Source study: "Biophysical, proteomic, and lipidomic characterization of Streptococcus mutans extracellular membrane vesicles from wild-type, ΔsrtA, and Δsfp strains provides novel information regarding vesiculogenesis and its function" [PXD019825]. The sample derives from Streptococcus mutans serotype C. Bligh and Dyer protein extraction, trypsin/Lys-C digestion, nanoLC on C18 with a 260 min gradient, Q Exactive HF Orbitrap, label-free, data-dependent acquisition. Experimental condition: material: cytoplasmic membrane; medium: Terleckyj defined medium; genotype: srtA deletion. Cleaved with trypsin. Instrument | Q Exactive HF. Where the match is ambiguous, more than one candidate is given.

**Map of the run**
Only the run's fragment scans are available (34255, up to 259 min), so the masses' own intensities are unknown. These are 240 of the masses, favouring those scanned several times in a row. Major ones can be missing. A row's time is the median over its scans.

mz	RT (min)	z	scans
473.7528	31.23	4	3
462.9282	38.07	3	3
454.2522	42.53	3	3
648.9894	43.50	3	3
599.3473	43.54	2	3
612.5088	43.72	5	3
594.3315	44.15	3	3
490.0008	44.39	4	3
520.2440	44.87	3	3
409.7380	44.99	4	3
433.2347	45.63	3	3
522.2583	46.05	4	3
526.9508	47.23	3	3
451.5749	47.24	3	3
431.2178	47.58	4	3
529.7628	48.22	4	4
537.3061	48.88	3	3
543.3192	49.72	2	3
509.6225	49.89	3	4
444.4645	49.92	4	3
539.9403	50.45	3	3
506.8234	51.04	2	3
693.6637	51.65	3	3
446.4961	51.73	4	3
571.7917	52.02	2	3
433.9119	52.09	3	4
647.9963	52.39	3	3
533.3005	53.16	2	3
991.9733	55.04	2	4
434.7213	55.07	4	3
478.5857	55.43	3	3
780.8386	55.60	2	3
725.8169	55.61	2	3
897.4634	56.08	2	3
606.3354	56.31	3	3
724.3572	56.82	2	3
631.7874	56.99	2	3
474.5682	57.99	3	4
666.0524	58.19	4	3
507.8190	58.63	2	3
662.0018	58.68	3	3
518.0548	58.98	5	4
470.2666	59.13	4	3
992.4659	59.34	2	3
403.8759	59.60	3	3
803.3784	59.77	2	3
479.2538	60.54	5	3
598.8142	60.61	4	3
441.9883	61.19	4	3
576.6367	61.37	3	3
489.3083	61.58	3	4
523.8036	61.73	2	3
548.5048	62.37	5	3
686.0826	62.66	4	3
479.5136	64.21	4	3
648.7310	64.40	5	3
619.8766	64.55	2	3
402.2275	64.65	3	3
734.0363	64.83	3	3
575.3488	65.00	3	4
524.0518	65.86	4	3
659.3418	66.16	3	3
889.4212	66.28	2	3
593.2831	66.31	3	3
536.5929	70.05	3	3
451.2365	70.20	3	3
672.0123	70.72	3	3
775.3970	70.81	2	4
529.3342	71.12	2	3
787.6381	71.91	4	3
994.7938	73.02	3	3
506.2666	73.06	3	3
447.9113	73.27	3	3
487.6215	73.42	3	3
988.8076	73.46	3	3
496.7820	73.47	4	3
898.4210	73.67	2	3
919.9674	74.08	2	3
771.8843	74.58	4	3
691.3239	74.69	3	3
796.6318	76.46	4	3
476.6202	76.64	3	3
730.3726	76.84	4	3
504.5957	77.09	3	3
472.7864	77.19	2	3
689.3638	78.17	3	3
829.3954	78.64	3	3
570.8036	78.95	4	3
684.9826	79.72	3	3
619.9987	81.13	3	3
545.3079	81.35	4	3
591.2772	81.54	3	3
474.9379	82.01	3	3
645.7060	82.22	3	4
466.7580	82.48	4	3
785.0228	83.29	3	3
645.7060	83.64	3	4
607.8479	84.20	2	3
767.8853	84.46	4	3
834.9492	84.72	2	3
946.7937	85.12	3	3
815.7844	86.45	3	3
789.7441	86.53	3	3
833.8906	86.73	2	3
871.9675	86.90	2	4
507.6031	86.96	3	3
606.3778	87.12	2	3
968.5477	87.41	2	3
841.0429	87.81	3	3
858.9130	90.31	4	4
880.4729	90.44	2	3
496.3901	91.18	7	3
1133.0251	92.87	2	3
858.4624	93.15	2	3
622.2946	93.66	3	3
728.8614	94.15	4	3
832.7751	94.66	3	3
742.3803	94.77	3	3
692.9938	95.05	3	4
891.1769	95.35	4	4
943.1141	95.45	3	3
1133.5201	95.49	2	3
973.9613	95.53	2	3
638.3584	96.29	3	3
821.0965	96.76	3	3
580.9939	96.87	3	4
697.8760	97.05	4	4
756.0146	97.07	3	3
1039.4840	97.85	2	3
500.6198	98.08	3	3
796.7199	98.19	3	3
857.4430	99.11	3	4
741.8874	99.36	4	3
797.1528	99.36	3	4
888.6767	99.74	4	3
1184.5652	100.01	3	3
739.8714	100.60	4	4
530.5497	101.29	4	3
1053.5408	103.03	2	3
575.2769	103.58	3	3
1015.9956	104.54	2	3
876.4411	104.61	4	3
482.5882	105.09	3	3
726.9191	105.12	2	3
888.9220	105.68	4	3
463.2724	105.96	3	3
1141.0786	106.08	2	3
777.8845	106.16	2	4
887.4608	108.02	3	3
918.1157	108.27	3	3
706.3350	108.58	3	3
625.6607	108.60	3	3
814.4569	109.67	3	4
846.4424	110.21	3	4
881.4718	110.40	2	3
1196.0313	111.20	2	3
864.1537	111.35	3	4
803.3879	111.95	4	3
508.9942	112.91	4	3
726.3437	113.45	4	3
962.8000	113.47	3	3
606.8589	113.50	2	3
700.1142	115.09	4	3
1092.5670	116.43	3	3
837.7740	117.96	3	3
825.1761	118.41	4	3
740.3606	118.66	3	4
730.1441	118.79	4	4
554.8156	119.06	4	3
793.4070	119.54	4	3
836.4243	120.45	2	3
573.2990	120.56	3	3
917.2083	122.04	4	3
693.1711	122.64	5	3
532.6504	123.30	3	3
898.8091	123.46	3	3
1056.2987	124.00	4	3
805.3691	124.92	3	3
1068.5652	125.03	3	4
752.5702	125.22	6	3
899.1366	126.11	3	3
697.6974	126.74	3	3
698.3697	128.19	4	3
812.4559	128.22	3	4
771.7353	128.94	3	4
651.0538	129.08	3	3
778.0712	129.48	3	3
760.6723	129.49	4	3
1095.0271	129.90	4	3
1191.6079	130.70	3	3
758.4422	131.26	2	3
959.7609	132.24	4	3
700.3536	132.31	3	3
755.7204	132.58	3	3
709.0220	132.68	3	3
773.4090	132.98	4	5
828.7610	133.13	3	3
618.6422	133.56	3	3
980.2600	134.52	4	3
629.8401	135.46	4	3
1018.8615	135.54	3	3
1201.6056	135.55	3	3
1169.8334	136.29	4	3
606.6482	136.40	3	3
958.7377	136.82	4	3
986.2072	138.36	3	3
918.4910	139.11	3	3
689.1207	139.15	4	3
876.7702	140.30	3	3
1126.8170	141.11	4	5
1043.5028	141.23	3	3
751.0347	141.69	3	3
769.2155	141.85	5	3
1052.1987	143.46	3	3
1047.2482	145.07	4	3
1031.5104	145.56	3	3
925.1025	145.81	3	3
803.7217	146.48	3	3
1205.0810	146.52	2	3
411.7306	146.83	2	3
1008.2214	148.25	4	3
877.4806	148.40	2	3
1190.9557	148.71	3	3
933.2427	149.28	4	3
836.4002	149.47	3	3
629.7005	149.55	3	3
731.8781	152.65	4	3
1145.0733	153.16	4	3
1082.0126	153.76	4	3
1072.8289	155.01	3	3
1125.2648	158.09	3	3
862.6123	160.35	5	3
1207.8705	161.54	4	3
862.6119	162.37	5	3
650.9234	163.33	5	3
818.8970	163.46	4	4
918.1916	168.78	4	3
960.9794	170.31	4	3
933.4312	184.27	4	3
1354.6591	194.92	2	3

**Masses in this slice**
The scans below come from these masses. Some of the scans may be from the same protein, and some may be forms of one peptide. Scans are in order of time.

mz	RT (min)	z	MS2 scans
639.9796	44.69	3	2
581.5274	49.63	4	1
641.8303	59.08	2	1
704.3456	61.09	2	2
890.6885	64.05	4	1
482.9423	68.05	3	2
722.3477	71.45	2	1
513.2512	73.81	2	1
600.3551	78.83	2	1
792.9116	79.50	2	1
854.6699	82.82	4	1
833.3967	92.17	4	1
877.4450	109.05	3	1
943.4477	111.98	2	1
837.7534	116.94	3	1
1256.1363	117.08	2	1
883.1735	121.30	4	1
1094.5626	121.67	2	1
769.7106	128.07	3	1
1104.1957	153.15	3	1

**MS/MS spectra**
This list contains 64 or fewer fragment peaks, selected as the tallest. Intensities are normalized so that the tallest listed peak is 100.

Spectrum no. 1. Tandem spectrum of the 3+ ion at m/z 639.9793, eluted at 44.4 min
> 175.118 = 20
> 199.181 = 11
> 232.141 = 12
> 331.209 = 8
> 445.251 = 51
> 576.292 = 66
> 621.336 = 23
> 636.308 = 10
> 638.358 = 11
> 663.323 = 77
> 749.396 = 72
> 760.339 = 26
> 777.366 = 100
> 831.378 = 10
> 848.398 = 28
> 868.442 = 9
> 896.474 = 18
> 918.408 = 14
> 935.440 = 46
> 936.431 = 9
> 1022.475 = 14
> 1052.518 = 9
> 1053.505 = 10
Assignments:
  175.118 y1
  232.141 y2
  331.209 y3
  445.251 y4
  576.292 y5
  663.323 y6
  777.366 y7
  848.398 y8
  935.440 y9
  1022.475 y10
  621.336 b6
  749.396 b7
  896.474 b8
  760.339 y7-NH3
  831.378 y8-NH3
  918.408 y9-NH3
  1052.518 b10-H2O
  1053.505 b10-NH3
  199.181 a2
Peptide call: LLEHGAQFSSANSMNVGR - 0.99

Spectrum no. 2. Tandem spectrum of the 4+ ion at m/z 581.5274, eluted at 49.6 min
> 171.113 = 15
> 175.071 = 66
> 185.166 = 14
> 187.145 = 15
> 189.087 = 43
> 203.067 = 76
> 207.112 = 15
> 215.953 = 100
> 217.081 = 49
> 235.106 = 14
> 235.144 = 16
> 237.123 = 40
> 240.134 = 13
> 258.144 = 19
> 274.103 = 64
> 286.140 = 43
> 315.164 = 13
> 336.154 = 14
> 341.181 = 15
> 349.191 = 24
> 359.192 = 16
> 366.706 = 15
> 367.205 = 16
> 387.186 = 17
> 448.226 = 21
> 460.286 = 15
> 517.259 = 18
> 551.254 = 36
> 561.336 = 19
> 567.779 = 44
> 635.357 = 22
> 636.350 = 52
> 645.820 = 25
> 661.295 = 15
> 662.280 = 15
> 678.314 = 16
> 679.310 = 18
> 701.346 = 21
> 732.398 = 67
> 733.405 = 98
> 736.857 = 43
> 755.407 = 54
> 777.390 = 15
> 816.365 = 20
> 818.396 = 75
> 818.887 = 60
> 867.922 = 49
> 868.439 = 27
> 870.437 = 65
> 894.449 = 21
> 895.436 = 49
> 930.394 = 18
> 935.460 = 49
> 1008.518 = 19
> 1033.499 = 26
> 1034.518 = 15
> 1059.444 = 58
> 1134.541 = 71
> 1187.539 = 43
Assignments:
  349.191 y3
  551.254 y5
  679.310 y6
  816.365 y7
  930.394 y8
  1059.444 y9
  1187.539 y10
  701.346 y12^2
  736.857 y13^2
  818.396 y14^2
  867.922 y15^2
  203.067 b2
  661.295 y6-H2O
  662.280 y6-NH3
  175.071 a2
  274.103 int. TDG
  286.140 int. DGL
  336.154 int. YAT
  387.186 int. TDGL
Peptide call: SDTDGLVYATIKENHQSDAMK - 0.99

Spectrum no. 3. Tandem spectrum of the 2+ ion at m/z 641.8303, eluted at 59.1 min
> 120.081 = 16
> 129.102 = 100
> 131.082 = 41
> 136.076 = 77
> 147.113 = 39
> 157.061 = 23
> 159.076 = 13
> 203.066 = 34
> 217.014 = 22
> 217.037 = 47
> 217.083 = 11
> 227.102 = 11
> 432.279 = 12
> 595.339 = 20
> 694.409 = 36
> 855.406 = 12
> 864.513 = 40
Assignments:
  147.113 y1
  432.279 y4
  595.339 y5
  694.409 y6
  864.513 y8
  203.066 b2
  129.102 y1-H2O
  217.083 int. DT
  136.076 immonium Y
Peptide call: SDTDGLVYATIK - 0.99

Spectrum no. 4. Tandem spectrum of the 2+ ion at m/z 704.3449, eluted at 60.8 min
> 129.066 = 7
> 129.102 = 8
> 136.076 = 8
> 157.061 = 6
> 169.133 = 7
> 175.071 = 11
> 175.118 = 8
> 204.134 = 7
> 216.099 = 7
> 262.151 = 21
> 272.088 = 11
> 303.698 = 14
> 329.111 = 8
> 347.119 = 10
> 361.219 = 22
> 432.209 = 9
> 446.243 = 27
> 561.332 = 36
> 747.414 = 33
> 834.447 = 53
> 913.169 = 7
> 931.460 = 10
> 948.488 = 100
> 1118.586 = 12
Assignments:
  175.118 y1
  262.151 y2
  361.219 y3
  561.332 y5
  747.414 y6
  834.447 y7
  948.488 y8
  1118.586 y10
  175.071 b2
  347.119 b4
  931.460 y8-NH3
  157.061 b2-H2O
  272.088 b3-H2O
  329.111 b4-H2O
Peptide call: SSDGLNSWTVVSR - 0.99

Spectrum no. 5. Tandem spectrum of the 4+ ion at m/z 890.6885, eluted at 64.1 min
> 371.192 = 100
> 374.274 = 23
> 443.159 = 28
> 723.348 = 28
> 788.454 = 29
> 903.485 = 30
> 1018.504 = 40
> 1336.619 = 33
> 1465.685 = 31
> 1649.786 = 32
Assignments:
  374.274 y3
  788.454 y7
  903.485 y8
  1018.504 y9
  1465.685 y13
  1649.786 y15
  371.192 b3
Peptide call: IQELQM[Oxidation]TTQVGDNTHVVAIEGNFDDAQTNVKK - 0.60; another sequence or form - 0.40

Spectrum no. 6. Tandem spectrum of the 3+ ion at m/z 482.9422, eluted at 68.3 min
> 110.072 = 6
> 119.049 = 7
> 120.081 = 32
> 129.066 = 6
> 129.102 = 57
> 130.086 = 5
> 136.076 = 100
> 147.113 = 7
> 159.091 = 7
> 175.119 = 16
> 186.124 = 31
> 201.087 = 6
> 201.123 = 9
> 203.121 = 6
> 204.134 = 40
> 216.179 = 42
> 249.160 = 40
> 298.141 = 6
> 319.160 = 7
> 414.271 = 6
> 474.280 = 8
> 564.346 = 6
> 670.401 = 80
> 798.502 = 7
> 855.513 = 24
Assignments: nothing assigned
Peptide call: no confident match

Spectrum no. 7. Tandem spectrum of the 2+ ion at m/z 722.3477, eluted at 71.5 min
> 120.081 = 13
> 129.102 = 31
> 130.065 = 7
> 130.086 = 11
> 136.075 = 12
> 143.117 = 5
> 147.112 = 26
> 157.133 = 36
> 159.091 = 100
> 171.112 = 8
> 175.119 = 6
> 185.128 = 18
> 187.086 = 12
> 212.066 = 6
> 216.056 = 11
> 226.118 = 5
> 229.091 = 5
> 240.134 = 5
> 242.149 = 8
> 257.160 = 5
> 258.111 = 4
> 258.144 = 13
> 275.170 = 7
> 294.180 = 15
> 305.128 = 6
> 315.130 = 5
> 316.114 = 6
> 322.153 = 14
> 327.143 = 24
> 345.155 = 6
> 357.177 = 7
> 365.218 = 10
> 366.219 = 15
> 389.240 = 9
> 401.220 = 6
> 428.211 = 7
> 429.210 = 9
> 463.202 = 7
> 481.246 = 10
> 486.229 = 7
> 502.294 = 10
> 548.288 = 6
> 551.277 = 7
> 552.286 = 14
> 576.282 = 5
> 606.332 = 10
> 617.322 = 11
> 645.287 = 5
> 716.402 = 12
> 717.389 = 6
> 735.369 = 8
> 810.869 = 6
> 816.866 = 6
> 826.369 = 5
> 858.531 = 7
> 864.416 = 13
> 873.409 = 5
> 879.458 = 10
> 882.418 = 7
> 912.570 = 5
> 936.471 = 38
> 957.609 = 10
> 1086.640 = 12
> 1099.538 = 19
Assignments:
  147.112 y1
  275.170 y2
  502.294 y4
  617.322 y5
  879.458 y7
  936.471 y8
  1099.538 y9
  345.155 b3
  129.102 y1-H2O
  130.086 y1-NH3
  257.160 y2-H2O
  258.144 y2-NH3
  327.143 b3-H2O
  136.075 immonium Y
  159.091 immonium W
Peptide call: GTWYGYVDNLQK - 0.99

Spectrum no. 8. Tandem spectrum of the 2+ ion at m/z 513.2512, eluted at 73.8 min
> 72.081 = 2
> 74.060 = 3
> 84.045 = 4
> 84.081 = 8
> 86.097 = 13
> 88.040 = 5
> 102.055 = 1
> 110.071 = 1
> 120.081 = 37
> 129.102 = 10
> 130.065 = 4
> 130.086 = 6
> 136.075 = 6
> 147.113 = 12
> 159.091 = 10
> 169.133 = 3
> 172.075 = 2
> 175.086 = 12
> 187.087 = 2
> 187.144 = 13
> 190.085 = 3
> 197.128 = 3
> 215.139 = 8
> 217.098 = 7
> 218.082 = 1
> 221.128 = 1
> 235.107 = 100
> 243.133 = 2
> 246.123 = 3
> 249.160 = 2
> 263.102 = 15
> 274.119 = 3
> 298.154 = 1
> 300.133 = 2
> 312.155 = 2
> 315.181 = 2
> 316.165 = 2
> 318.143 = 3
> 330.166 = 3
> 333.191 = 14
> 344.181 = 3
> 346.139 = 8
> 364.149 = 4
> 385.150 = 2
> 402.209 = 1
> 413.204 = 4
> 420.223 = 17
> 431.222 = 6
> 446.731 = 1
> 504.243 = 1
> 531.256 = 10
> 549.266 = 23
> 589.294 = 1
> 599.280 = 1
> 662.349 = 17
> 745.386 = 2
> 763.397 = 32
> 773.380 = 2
Assignments:
  147.113 y1
  333.191 y2
  420.223 y3
  549.266 y4
  662.349 y5
  763.397 y6
  263.102 b2
  364.149 b3
  129.102 y1-H2O
  130.086 y1-NH3
  315.181 y2-H2O
  316.165 y2-NH3
  402.209 y3-H2O
  531.256 y4-H2O
  745.386 y6-H2O
  446.731 y7-H2O^2
  346.139 b3-H2O
  88.040 a1
  235.107 a2
  504.243 precursor-H2O^2
  187.144 int. TI-CO
  197.128 int. TI-H2O
  215.139 int. TI
  243.133 int. IE
  246.123 int. SW-CO
  274.119 int. SW
  312.155 int. IES-H2O
  330.166 int. IES
  344.181 int. TIE
  74.060 immonium T
  84.045 immonium E-H2O
  84.081 immonium K-NH3
  86.097 immonium L/I
  102.055 immonium E
  120.081 immonium F
  159.091 immonium W
Peptide call: DFTIESWK - 0.99

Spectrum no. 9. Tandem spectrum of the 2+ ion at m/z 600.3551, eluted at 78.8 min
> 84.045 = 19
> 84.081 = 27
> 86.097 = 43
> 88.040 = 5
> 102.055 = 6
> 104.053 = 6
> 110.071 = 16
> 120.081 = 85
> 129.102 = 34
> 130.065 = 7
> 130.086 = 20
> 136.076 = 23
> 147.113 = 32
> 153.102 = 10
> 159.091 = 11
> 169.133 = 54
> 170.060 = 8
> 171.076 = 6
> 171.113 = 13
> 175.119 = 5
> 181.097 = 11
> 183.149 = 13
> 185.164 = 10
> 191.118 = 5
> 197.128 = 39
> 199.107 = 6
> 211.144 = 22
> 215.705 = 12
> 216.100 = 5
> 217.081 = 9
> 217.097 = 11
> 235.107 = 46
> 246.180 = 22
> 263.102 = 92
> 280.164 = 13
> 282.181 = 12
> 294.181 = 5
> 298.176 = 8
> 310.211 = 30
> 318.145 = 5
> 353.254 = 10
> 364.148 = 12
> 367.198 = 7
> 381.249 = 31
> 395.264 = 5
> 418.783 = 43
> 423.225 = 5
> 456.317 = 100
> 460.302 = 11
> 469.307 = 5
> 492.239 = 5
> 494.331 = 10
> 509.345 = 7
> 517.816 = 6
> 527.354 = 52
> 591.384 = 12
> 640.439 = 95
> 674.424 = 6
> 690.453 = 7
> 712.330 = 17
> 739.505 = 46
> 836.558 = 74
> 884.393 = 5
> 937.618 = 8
Assignments:
  147.113 y1
  246.180 y2
  456.317 y4
  527.354 y5
  640.439 y6
  739.505 y7
  836.558 y8
  418.783 y8^2
  469.307 y9^2
  263.102 b2
  364.148 b3
  129.102 y1-H2O
  130.086 y1-NH3
  460.302 y9-H2O^2
  517.816 y10-H2O^2
  235.107 a2
  169.133 int. PV-CO
  171.113 int. TP-CO
  181.097 int. TP-H2O
  183.149 int. PL-CO
  197.128 int. PV
  199.107 int. TP
  211.144 int. PL
  217.081 int. DT
  280.164 int. TPV-H2O
  282.181 int. IAP
  298.176 int. TPV
  310.211 int. PVI
  381.249 int. PVIA
  395.264 int. IAPL
  591.384 int. PVIAPL
  84.081 immonium K-NH3
  86.097 immonium L/I
  88.040 immonium D
  120.081 immonium F
Peptide call: FDTPVIAPLVK - 0.99

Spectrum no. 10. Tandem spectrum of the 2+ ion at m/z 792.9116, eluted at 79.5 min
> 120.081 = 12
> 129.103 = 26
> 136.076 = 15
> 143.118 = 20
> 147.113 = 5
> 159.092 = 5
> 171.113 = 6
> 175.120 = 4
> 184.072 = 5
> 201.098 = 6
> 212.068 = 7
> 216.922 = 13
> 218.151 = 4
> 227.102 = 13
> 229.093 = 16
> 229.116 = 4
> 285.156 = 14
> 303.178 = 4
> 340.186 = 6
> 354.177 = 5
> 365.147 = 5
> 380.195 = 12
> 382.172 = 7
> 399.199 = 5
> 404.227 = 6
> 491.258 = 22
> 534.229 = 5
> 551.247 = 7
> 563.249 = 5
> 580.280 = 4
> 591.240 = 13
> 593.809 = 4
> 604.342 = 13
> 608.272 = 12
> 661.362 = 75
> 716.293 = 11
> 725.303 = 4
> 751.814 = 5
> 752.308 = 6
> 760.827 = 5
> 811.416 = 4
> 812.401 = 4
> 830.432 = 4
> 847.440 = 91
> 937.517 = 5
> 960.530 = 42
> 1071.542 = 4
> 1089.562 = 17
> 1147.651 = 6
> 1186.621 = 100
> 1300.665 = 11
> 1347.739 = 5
Assignments:
  175.120 y1
  303.178 y3
  404.227 y4
  491.258 y5
  604.342 y6
  661.362 y7
  847.440 y8
  960.530 y9
  1089.562 y10
  1186.621 y11
  593.809 y11^2
  1300.665 y12
  171.113 b2
  285.156 b3
  399.199 b4
  382.172 b4-NH3
  608.272 b6-NH3
  143.118 a2
  201.098 int. NN-CO
  227.102 int. PE
  229.093 int. NN
  340.186 int. PEL
  159.092 immonium W
Peptide call: GLNNPELWGLSTAGR - 0.99

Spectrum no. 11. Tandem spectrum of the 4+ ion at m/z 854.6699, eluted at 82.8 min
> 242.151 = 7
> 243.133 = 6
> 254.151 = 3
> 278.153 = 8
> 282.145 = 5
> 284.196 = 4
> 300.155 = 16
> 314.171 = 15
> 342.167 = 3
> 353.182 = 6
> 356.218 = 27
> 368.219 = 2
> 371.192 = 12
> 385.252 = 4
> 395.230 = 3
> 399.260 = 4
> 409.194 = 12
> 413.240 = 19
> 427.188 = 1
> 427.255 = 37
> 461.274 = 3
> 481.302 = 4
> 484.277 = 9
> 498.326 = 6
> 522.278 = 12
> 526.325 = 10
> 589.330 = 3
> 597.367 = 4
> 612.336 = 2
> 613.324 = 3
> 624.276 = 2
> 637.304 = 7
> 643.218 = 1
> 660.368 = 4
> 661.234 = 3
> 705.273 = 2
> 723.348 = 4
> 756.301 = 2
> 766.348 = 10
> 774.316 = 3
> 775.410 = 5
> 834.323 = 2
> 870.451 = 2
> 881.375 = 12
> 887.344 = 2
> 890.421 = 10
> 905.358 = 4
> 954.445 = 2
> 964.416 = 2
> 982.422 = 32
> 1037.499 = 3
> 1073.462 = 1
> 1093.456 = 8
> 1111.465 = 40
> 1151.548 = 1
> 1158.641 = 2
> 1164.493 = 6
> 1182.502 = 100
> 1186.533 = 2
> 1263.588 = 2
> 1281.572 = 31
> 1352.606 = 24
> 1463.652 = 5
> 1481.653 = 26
Assignments:
  461.274 y4
  589.330 y5
  660.368 y6
  890.421 y8
  1037.499 y9
  1151.548 y10
  242.151 b2
  371.192 b3
  484.277 b4
  612.336 b5
  353.182 b3-H2O
Peptide call: IQELQMTTQVGDNTHVVAIEGNFDDAQTNVK - 0.90
Probably co-isolated: LIEAVAETDEDLMMK, charge 2, m/z 854.41; its peaks: y2 278.153, b3 356.218, y3 409.194, b4 427.255, y4 522.278, b5 526.325, y5 637.304, y6 766.348, y7 881.375, y8 982.422, y9 1111.465, y10 1182.502, y11 1281.572, y12 1352.606, y13 1481.653

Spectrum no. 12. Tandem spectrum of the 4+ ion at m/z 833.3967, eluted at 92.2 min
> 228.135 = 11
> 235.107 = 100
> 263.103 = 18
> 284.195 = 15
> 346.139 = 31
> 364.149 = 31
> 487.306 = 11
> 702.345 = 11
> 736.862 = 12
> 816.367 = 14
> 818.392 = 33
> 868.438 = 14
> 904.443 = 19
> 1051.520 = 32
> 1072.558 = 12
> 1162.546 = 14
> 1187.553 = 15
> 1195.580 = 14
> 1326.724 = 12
Assignments:
  816.367 y7
  1187.553 y10
  736.862 y13^2
  818.392 y14^2
  263.103 b2
  364.149 b3
  346.139 b3-H2O
  235.107 a2
Peptide call: DFTIESWKSDTDGLVYATIKENHQSDAMK at M+1 - 0.60; another sequence or form - 0.40

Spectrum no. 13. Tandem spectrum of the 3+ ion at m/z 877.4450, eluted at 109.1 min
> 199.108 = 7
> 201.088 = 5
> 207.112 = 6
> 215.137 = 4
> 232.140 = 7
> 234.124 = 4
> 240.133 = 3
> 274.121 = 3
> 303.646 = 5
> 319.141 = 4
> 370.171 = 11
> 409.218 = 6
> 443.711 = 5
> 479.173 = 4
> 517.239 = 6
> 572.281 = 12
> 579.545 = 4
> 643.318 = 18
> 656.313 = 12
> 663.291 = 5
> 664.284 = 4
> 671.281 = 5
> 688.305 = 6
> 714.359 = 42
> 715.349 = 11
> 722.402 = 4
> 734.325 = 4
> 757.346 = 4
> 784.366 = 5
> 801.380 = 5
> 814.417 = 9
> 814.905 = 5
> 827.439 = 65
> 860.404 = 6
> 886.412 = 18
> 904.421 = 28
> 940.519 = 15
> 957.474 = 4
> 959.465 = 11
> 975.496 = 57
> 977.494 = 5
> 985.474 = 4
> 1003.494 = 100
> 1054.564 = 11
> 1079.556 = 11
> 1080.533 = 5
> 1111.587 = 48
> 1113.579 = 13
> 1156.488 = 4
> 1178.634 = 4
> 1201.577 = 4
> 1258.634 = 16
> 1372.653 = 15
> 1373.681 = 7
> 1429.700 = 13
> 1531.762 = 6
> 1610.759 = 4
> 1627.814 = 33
Assignments:
  409.218 y3
  572.281 y4
  643.318 y5
  714.359 y6
  827.439 y7
  940.519 y8
  1054.564 y9
  1111.587 y10
  1429.700 y13
  1627.814 y15
  814.417 y15^2
  656.313 b6
  904.421 b8
  1003.494 b9
  1201.577 b11
  1372.653 b13
  886.412 b8-H2O
  443.711 b8-H2O^2
  985.474 b9-H2O
  975.496 a9
  199.108 int. PT
  319.141 int. GNF
  370.171 int. PTGN
  517.239 int. PTGNF
Peptide call: NGDRVNFTVPTGNFGNILAAYYAR - 0.99

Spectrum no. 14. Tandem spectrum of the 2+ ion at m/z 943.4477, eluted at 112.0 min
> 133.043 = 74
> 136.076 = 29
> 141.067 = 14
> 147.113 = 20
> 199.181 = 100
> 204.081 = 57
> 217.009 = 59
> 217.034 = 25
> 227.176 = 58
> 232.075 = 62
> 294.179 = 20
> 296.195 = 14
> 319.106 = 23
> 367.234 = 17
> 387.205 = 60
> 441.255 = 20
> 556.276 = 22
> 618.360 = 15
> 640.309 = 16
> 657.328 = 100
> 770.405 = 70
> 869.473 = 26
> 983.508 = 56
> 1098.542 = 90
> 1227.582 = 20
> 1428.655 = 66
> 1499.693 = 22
Assignments:
  147.113 y1
  294.179 y2
  441.255 y3
  556.276 y4
  657.328 y5
  770.405 y6
  869.473 y7
  983.508 y8
  1098.542 y9
  1227.582 y10
  1428.655 y12
  1499.693 y13
  227.176 b2
  387.205 b3
  199.181 a2
  204.081 int. C[Carbamidomethyl]A-CO
  232.075 int. C[Carbamidomethyl]A
  319.106 int. C[Carbamidomethyl]AS
  133.043 immonium C(cam)
Peptide call: LIC[Carbamidomethyl]ASNEN[Deamidated]NVLTDFFK - 0.85; LIC[Carbamidomethyl]ASNENN[Deamidated]VLTDFFK - 0.15
Too few site-determining ions to place the modification firmly.

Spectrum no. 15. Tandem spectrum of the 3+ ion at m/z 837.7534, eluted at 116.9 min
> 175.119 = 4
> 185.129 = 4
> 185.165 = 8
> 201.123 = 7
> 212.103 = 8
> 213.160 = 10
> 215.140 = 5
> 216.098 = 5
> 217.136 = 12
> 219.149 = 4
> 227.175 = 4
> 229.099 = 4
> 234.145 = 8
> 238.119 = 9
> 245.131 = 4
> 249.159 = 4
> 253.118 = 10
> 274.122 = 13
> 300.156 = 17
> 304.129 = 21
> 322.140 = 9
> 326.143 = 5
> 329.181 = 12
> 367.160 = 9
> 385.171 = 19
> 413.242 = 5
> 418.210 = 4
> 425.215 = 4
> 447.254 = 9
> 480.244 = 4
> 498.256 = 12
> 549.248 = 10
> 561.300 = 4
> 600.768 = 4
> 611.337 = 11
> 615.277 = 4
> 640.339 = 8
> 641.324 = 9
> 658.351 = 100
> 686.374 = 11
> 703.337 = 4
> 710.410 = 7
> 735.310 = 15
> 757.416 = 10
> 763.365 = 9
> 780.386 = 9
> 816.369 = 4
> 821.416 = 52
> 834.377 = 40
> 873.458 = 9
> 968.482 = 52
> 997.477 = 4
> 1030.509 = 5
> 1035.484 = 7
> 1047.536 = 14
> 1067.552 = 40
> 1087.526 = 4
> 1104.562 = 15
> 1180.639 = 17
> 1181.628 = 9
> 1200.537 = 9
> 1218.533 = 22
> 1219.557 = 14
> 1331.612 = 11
Assignments:
  234.145 y2
  447.254 y5
  561.300 y6
  658.351 y7
  821.416 y8
  968.482 y9
  1067.552 y10
  1180.639 y11
  274.122 b3
  549.248 b6
  735.310 b8
  834.377 b9
  1218.533 b13
  1331.612 b14
  640.339 y7-H2O
  641.324 y7-NH3
  816.369 b9-H2O
  1200.537 b13-H2O
  185.165 int. IV-CO
  212.103 int. PN
  213.160 int. IV
  227.175 int. II
  326.143 int. PNGG
  385.171 int. PGTE
  425.215 int. PNGGV
  498.256 int. PGTEI
  611.337 int. PGTEII
Peptide call: AAMAGFADVPGTEIIVFYPNGGVSK - 0.90

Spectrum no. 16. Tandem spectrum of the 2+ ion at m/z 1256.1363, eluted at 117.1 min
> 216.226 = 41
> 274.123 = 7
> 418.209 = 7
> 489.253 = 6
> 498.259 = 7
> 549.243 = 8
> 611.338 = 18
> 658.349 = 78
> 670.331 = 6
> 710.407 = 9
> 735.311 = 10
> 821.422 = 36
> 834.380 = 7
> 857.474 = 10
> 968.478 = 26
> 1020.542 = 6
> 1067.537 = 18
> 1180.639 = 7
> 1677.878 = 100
The same neutral mass as scan 15, at another charge and at about the same time. The peaks in common include scan 15's b6, b8, b9, y7, y8, y9, y10 and y11.
Assignments:
  658.349 y7
  821.422 y8
  968.478 y9
  1067.537 y10
  1180.639 y11
  1677.878 y16
  274.123 b3
  549.243 b6
  735.311 b8
  834.380 b9
  611.338 int. PGTEII
Peptide call: AAMAGFADVPGTEIIVFYPNGGVSK - 0.90

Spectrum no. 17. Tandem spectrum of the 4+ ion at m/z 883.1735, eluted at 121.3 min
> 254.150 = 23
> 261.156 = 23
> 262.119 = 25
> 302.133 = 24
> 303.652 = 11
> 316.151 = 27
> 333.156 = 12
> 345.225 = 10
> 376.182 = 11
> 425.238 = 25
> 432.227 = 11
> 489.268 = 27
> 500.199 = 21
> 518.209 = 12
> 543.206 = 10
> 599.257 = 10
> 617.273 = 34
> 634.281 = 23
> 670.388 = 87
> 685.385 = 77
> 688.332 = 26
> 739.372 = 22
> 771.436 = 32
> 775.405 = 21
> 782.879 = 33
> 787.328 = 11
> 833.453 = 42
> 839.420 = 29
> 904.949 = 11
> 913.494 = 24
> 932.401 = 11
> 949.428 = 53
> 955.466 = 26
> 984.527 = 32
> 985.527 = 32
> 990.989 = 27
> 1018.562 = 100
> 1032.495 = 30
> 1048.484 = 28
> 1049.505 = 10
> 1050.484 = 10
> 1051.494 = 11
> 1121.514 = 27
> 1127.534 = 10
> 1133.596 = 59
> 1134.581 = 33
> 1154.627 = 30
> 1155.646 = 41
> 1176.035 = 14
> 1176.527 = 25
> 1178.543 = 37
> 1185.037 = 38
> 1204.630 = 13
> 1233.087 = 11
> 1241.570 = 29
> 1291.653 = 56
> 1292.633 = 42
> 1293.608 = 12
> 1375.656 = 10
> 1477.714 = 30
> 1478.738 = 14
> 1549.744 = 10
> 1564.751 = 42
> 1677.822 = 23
Assignments: nothing assigned
Peptide call: no reliable match

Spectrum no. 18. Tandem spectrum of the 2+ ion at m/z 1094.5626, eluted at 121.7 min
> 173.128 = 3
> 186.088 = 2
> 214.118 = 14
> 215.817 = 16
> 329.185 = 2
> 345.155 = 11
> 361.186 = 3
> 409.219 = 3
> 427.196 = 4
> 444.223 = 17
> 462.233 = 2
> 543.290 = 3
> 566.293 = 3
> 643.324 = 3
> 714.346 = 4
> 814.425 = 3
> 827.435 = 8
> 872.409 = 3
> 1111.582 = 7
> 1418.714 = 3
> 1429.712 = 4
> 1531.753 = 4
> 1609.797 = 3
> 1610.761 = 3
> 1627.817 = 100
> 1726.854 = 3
Against scan 13, the neutral mass is about 442.20 Da lighter. The peaks in common include scan 13's y3, y5, y6, y7, y10, y13, y15 and y15^2.
Assignments:
  409.219 y3
  643.324 y5
  714.346 y6
  827.435 y7
  1111.582 y10
  1429.712 y13
  1627.817 y15
  814.425 y15^2
  214.118 b2
  361.186 b3
  462.233 b4
  1609.797 y15-H2O
  444.223 b4-H2O
  543.290 b5-H2O
Peptide call: VNFTVPTGNFGNILAAYYAR - 0.99

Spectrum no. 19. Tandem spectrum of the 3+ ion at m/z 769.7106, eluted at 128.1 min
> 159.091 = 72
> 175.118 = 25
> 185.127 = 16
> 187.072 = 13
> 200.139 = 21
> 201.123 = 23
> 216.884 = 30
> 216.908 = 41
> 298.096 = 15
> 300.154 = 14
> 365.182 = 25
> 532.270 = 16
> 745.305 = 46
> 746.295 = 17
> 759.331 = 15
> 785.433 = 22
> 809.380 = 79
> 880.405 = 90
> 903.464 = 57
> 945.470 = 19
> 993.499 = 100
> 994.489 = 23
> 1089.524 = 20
Assignments:
  175.118 y1
  532.270 y4
  809.380 y6
  880.405 y7
  993.499 y8
  200.139 a2
  185.127 int. IA
  159.091 immonium W
Peptide call: NLTTQQVEDWVIANYLEN[Deamidated]R - 0.85; another sequence or form - 0.15

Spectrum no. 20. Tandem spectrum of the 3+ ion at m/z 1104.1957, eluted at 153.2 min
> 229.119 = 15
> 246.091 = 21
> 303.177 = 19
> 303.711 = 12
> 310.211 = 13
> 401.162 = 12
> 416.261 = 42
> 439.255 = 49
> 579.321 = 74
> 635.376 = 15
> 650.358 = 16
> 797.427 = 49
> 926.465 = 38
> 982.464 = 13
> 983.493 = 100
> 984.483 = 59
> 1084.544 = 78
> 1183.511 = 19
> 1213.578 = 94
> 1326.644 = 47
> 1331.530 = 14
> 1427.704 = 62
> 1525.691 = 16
Assignments: nothing assigned
Peptide call: unassigned
Seems to contain ions of: MNYSIDSNMQFPLVEITLETGEFAYIQR, charge 3, m/z 1103.86; its peaks: b2 246.091, y2 303.177, y3 416.261, y4 579.321, y5 650.358, y6 797.427, y8 983.493, y9 1084.544, y10 1213.578

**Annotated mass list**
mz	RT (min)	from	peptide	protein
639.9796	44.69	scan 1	LLEHGAQFSSANSMNVGR	thrC
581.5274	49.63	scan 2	SDTDGLVYATIKENHQSDAMK	DUF4391 domain-containing protein (A0AAX1K4G0)
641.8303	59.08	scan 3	SDTDGLVYATIK	DUF4391 domain-containing protein (A0AAX1K4G0)
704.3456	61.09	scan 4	SSDGLNSWTVVSR	DUF4391 domain-containing protein (A0AAX1K4G0)
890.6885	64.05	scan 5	IQELQM[Oxidation]TTQVGDNTHVVAIEGNFDDAQTNVKK (uncertain)	thrC, if the peptide is right
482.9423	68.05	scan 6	unknown	-
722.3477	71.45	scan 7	GTWYGYVDNLQK	DUF4391 domain-containing protein (A0AAX1K4G0)
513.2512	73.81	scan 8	DFTIESWK	DUF4391 domain-containing protein (A0AAX1K4G0)
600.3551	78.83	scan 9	FDTPVIAPLVK	thrC
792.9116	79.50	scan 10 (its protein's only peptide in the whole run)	GLNNPELWGLSTAGR	DUF3899 domain-containing protein (A0AAX1K074) (rests on one peptide)
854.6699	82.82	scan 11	IQELQMTTQVGDNTHVVAIEGNFDDAQTNVK	thrC
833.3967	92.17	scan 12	DFTIESWKSDTDGLVYATIKENHQSDAMK at M+1 (uncertain)	DUF4391 domain-containing protein (A0AAX1K4G0), if the peptide is right
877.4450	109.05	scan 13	NGDRVNFTVPTGNFGNILAAYYAR	thrC
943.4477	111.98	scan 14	LIC[Carbamidomethyl]ASNEN[Deamidated]NVLTDFFK (site uncertain)	thrC
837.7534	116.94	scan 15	AAMAGFADVPGTEIIVFYPNGGVSK	thrC
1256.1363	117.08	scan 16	AAMAGFADVPGTEIIVFYPNGGVSK	thrC
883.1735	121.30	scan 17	unknown	-
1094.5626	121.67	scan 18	VNFTVPTGNFGNILAAYYAR	thrC
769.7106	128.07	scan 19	NLTTQQVEDWVIANYLEN[Deamidated]R	DUF4391 domain-containing protein (A0AAX1K4G0)
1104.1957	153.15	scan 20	unknown	-

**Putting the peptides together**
- Scans 1, 9, 11, 13, 14, 15, 16 and 18: 7 peptides of Threonine synthase (thrC, Q8DWH9). These scans cover residues 84-94, 149-204, 216-233, 256-279 and 288-303 of its 494 residues. Scan 5 may belong here too.
- Scans 2, 3, 4, 7, 8 and 19: 6 peptides of DUF4391 domain-containing protein (IGS65_002690, A0AAX1K4G0). These scans cover residues 144-155, 280-298, 307-335 and 361-373 of its 378 residues. Scan 12 may belong here too.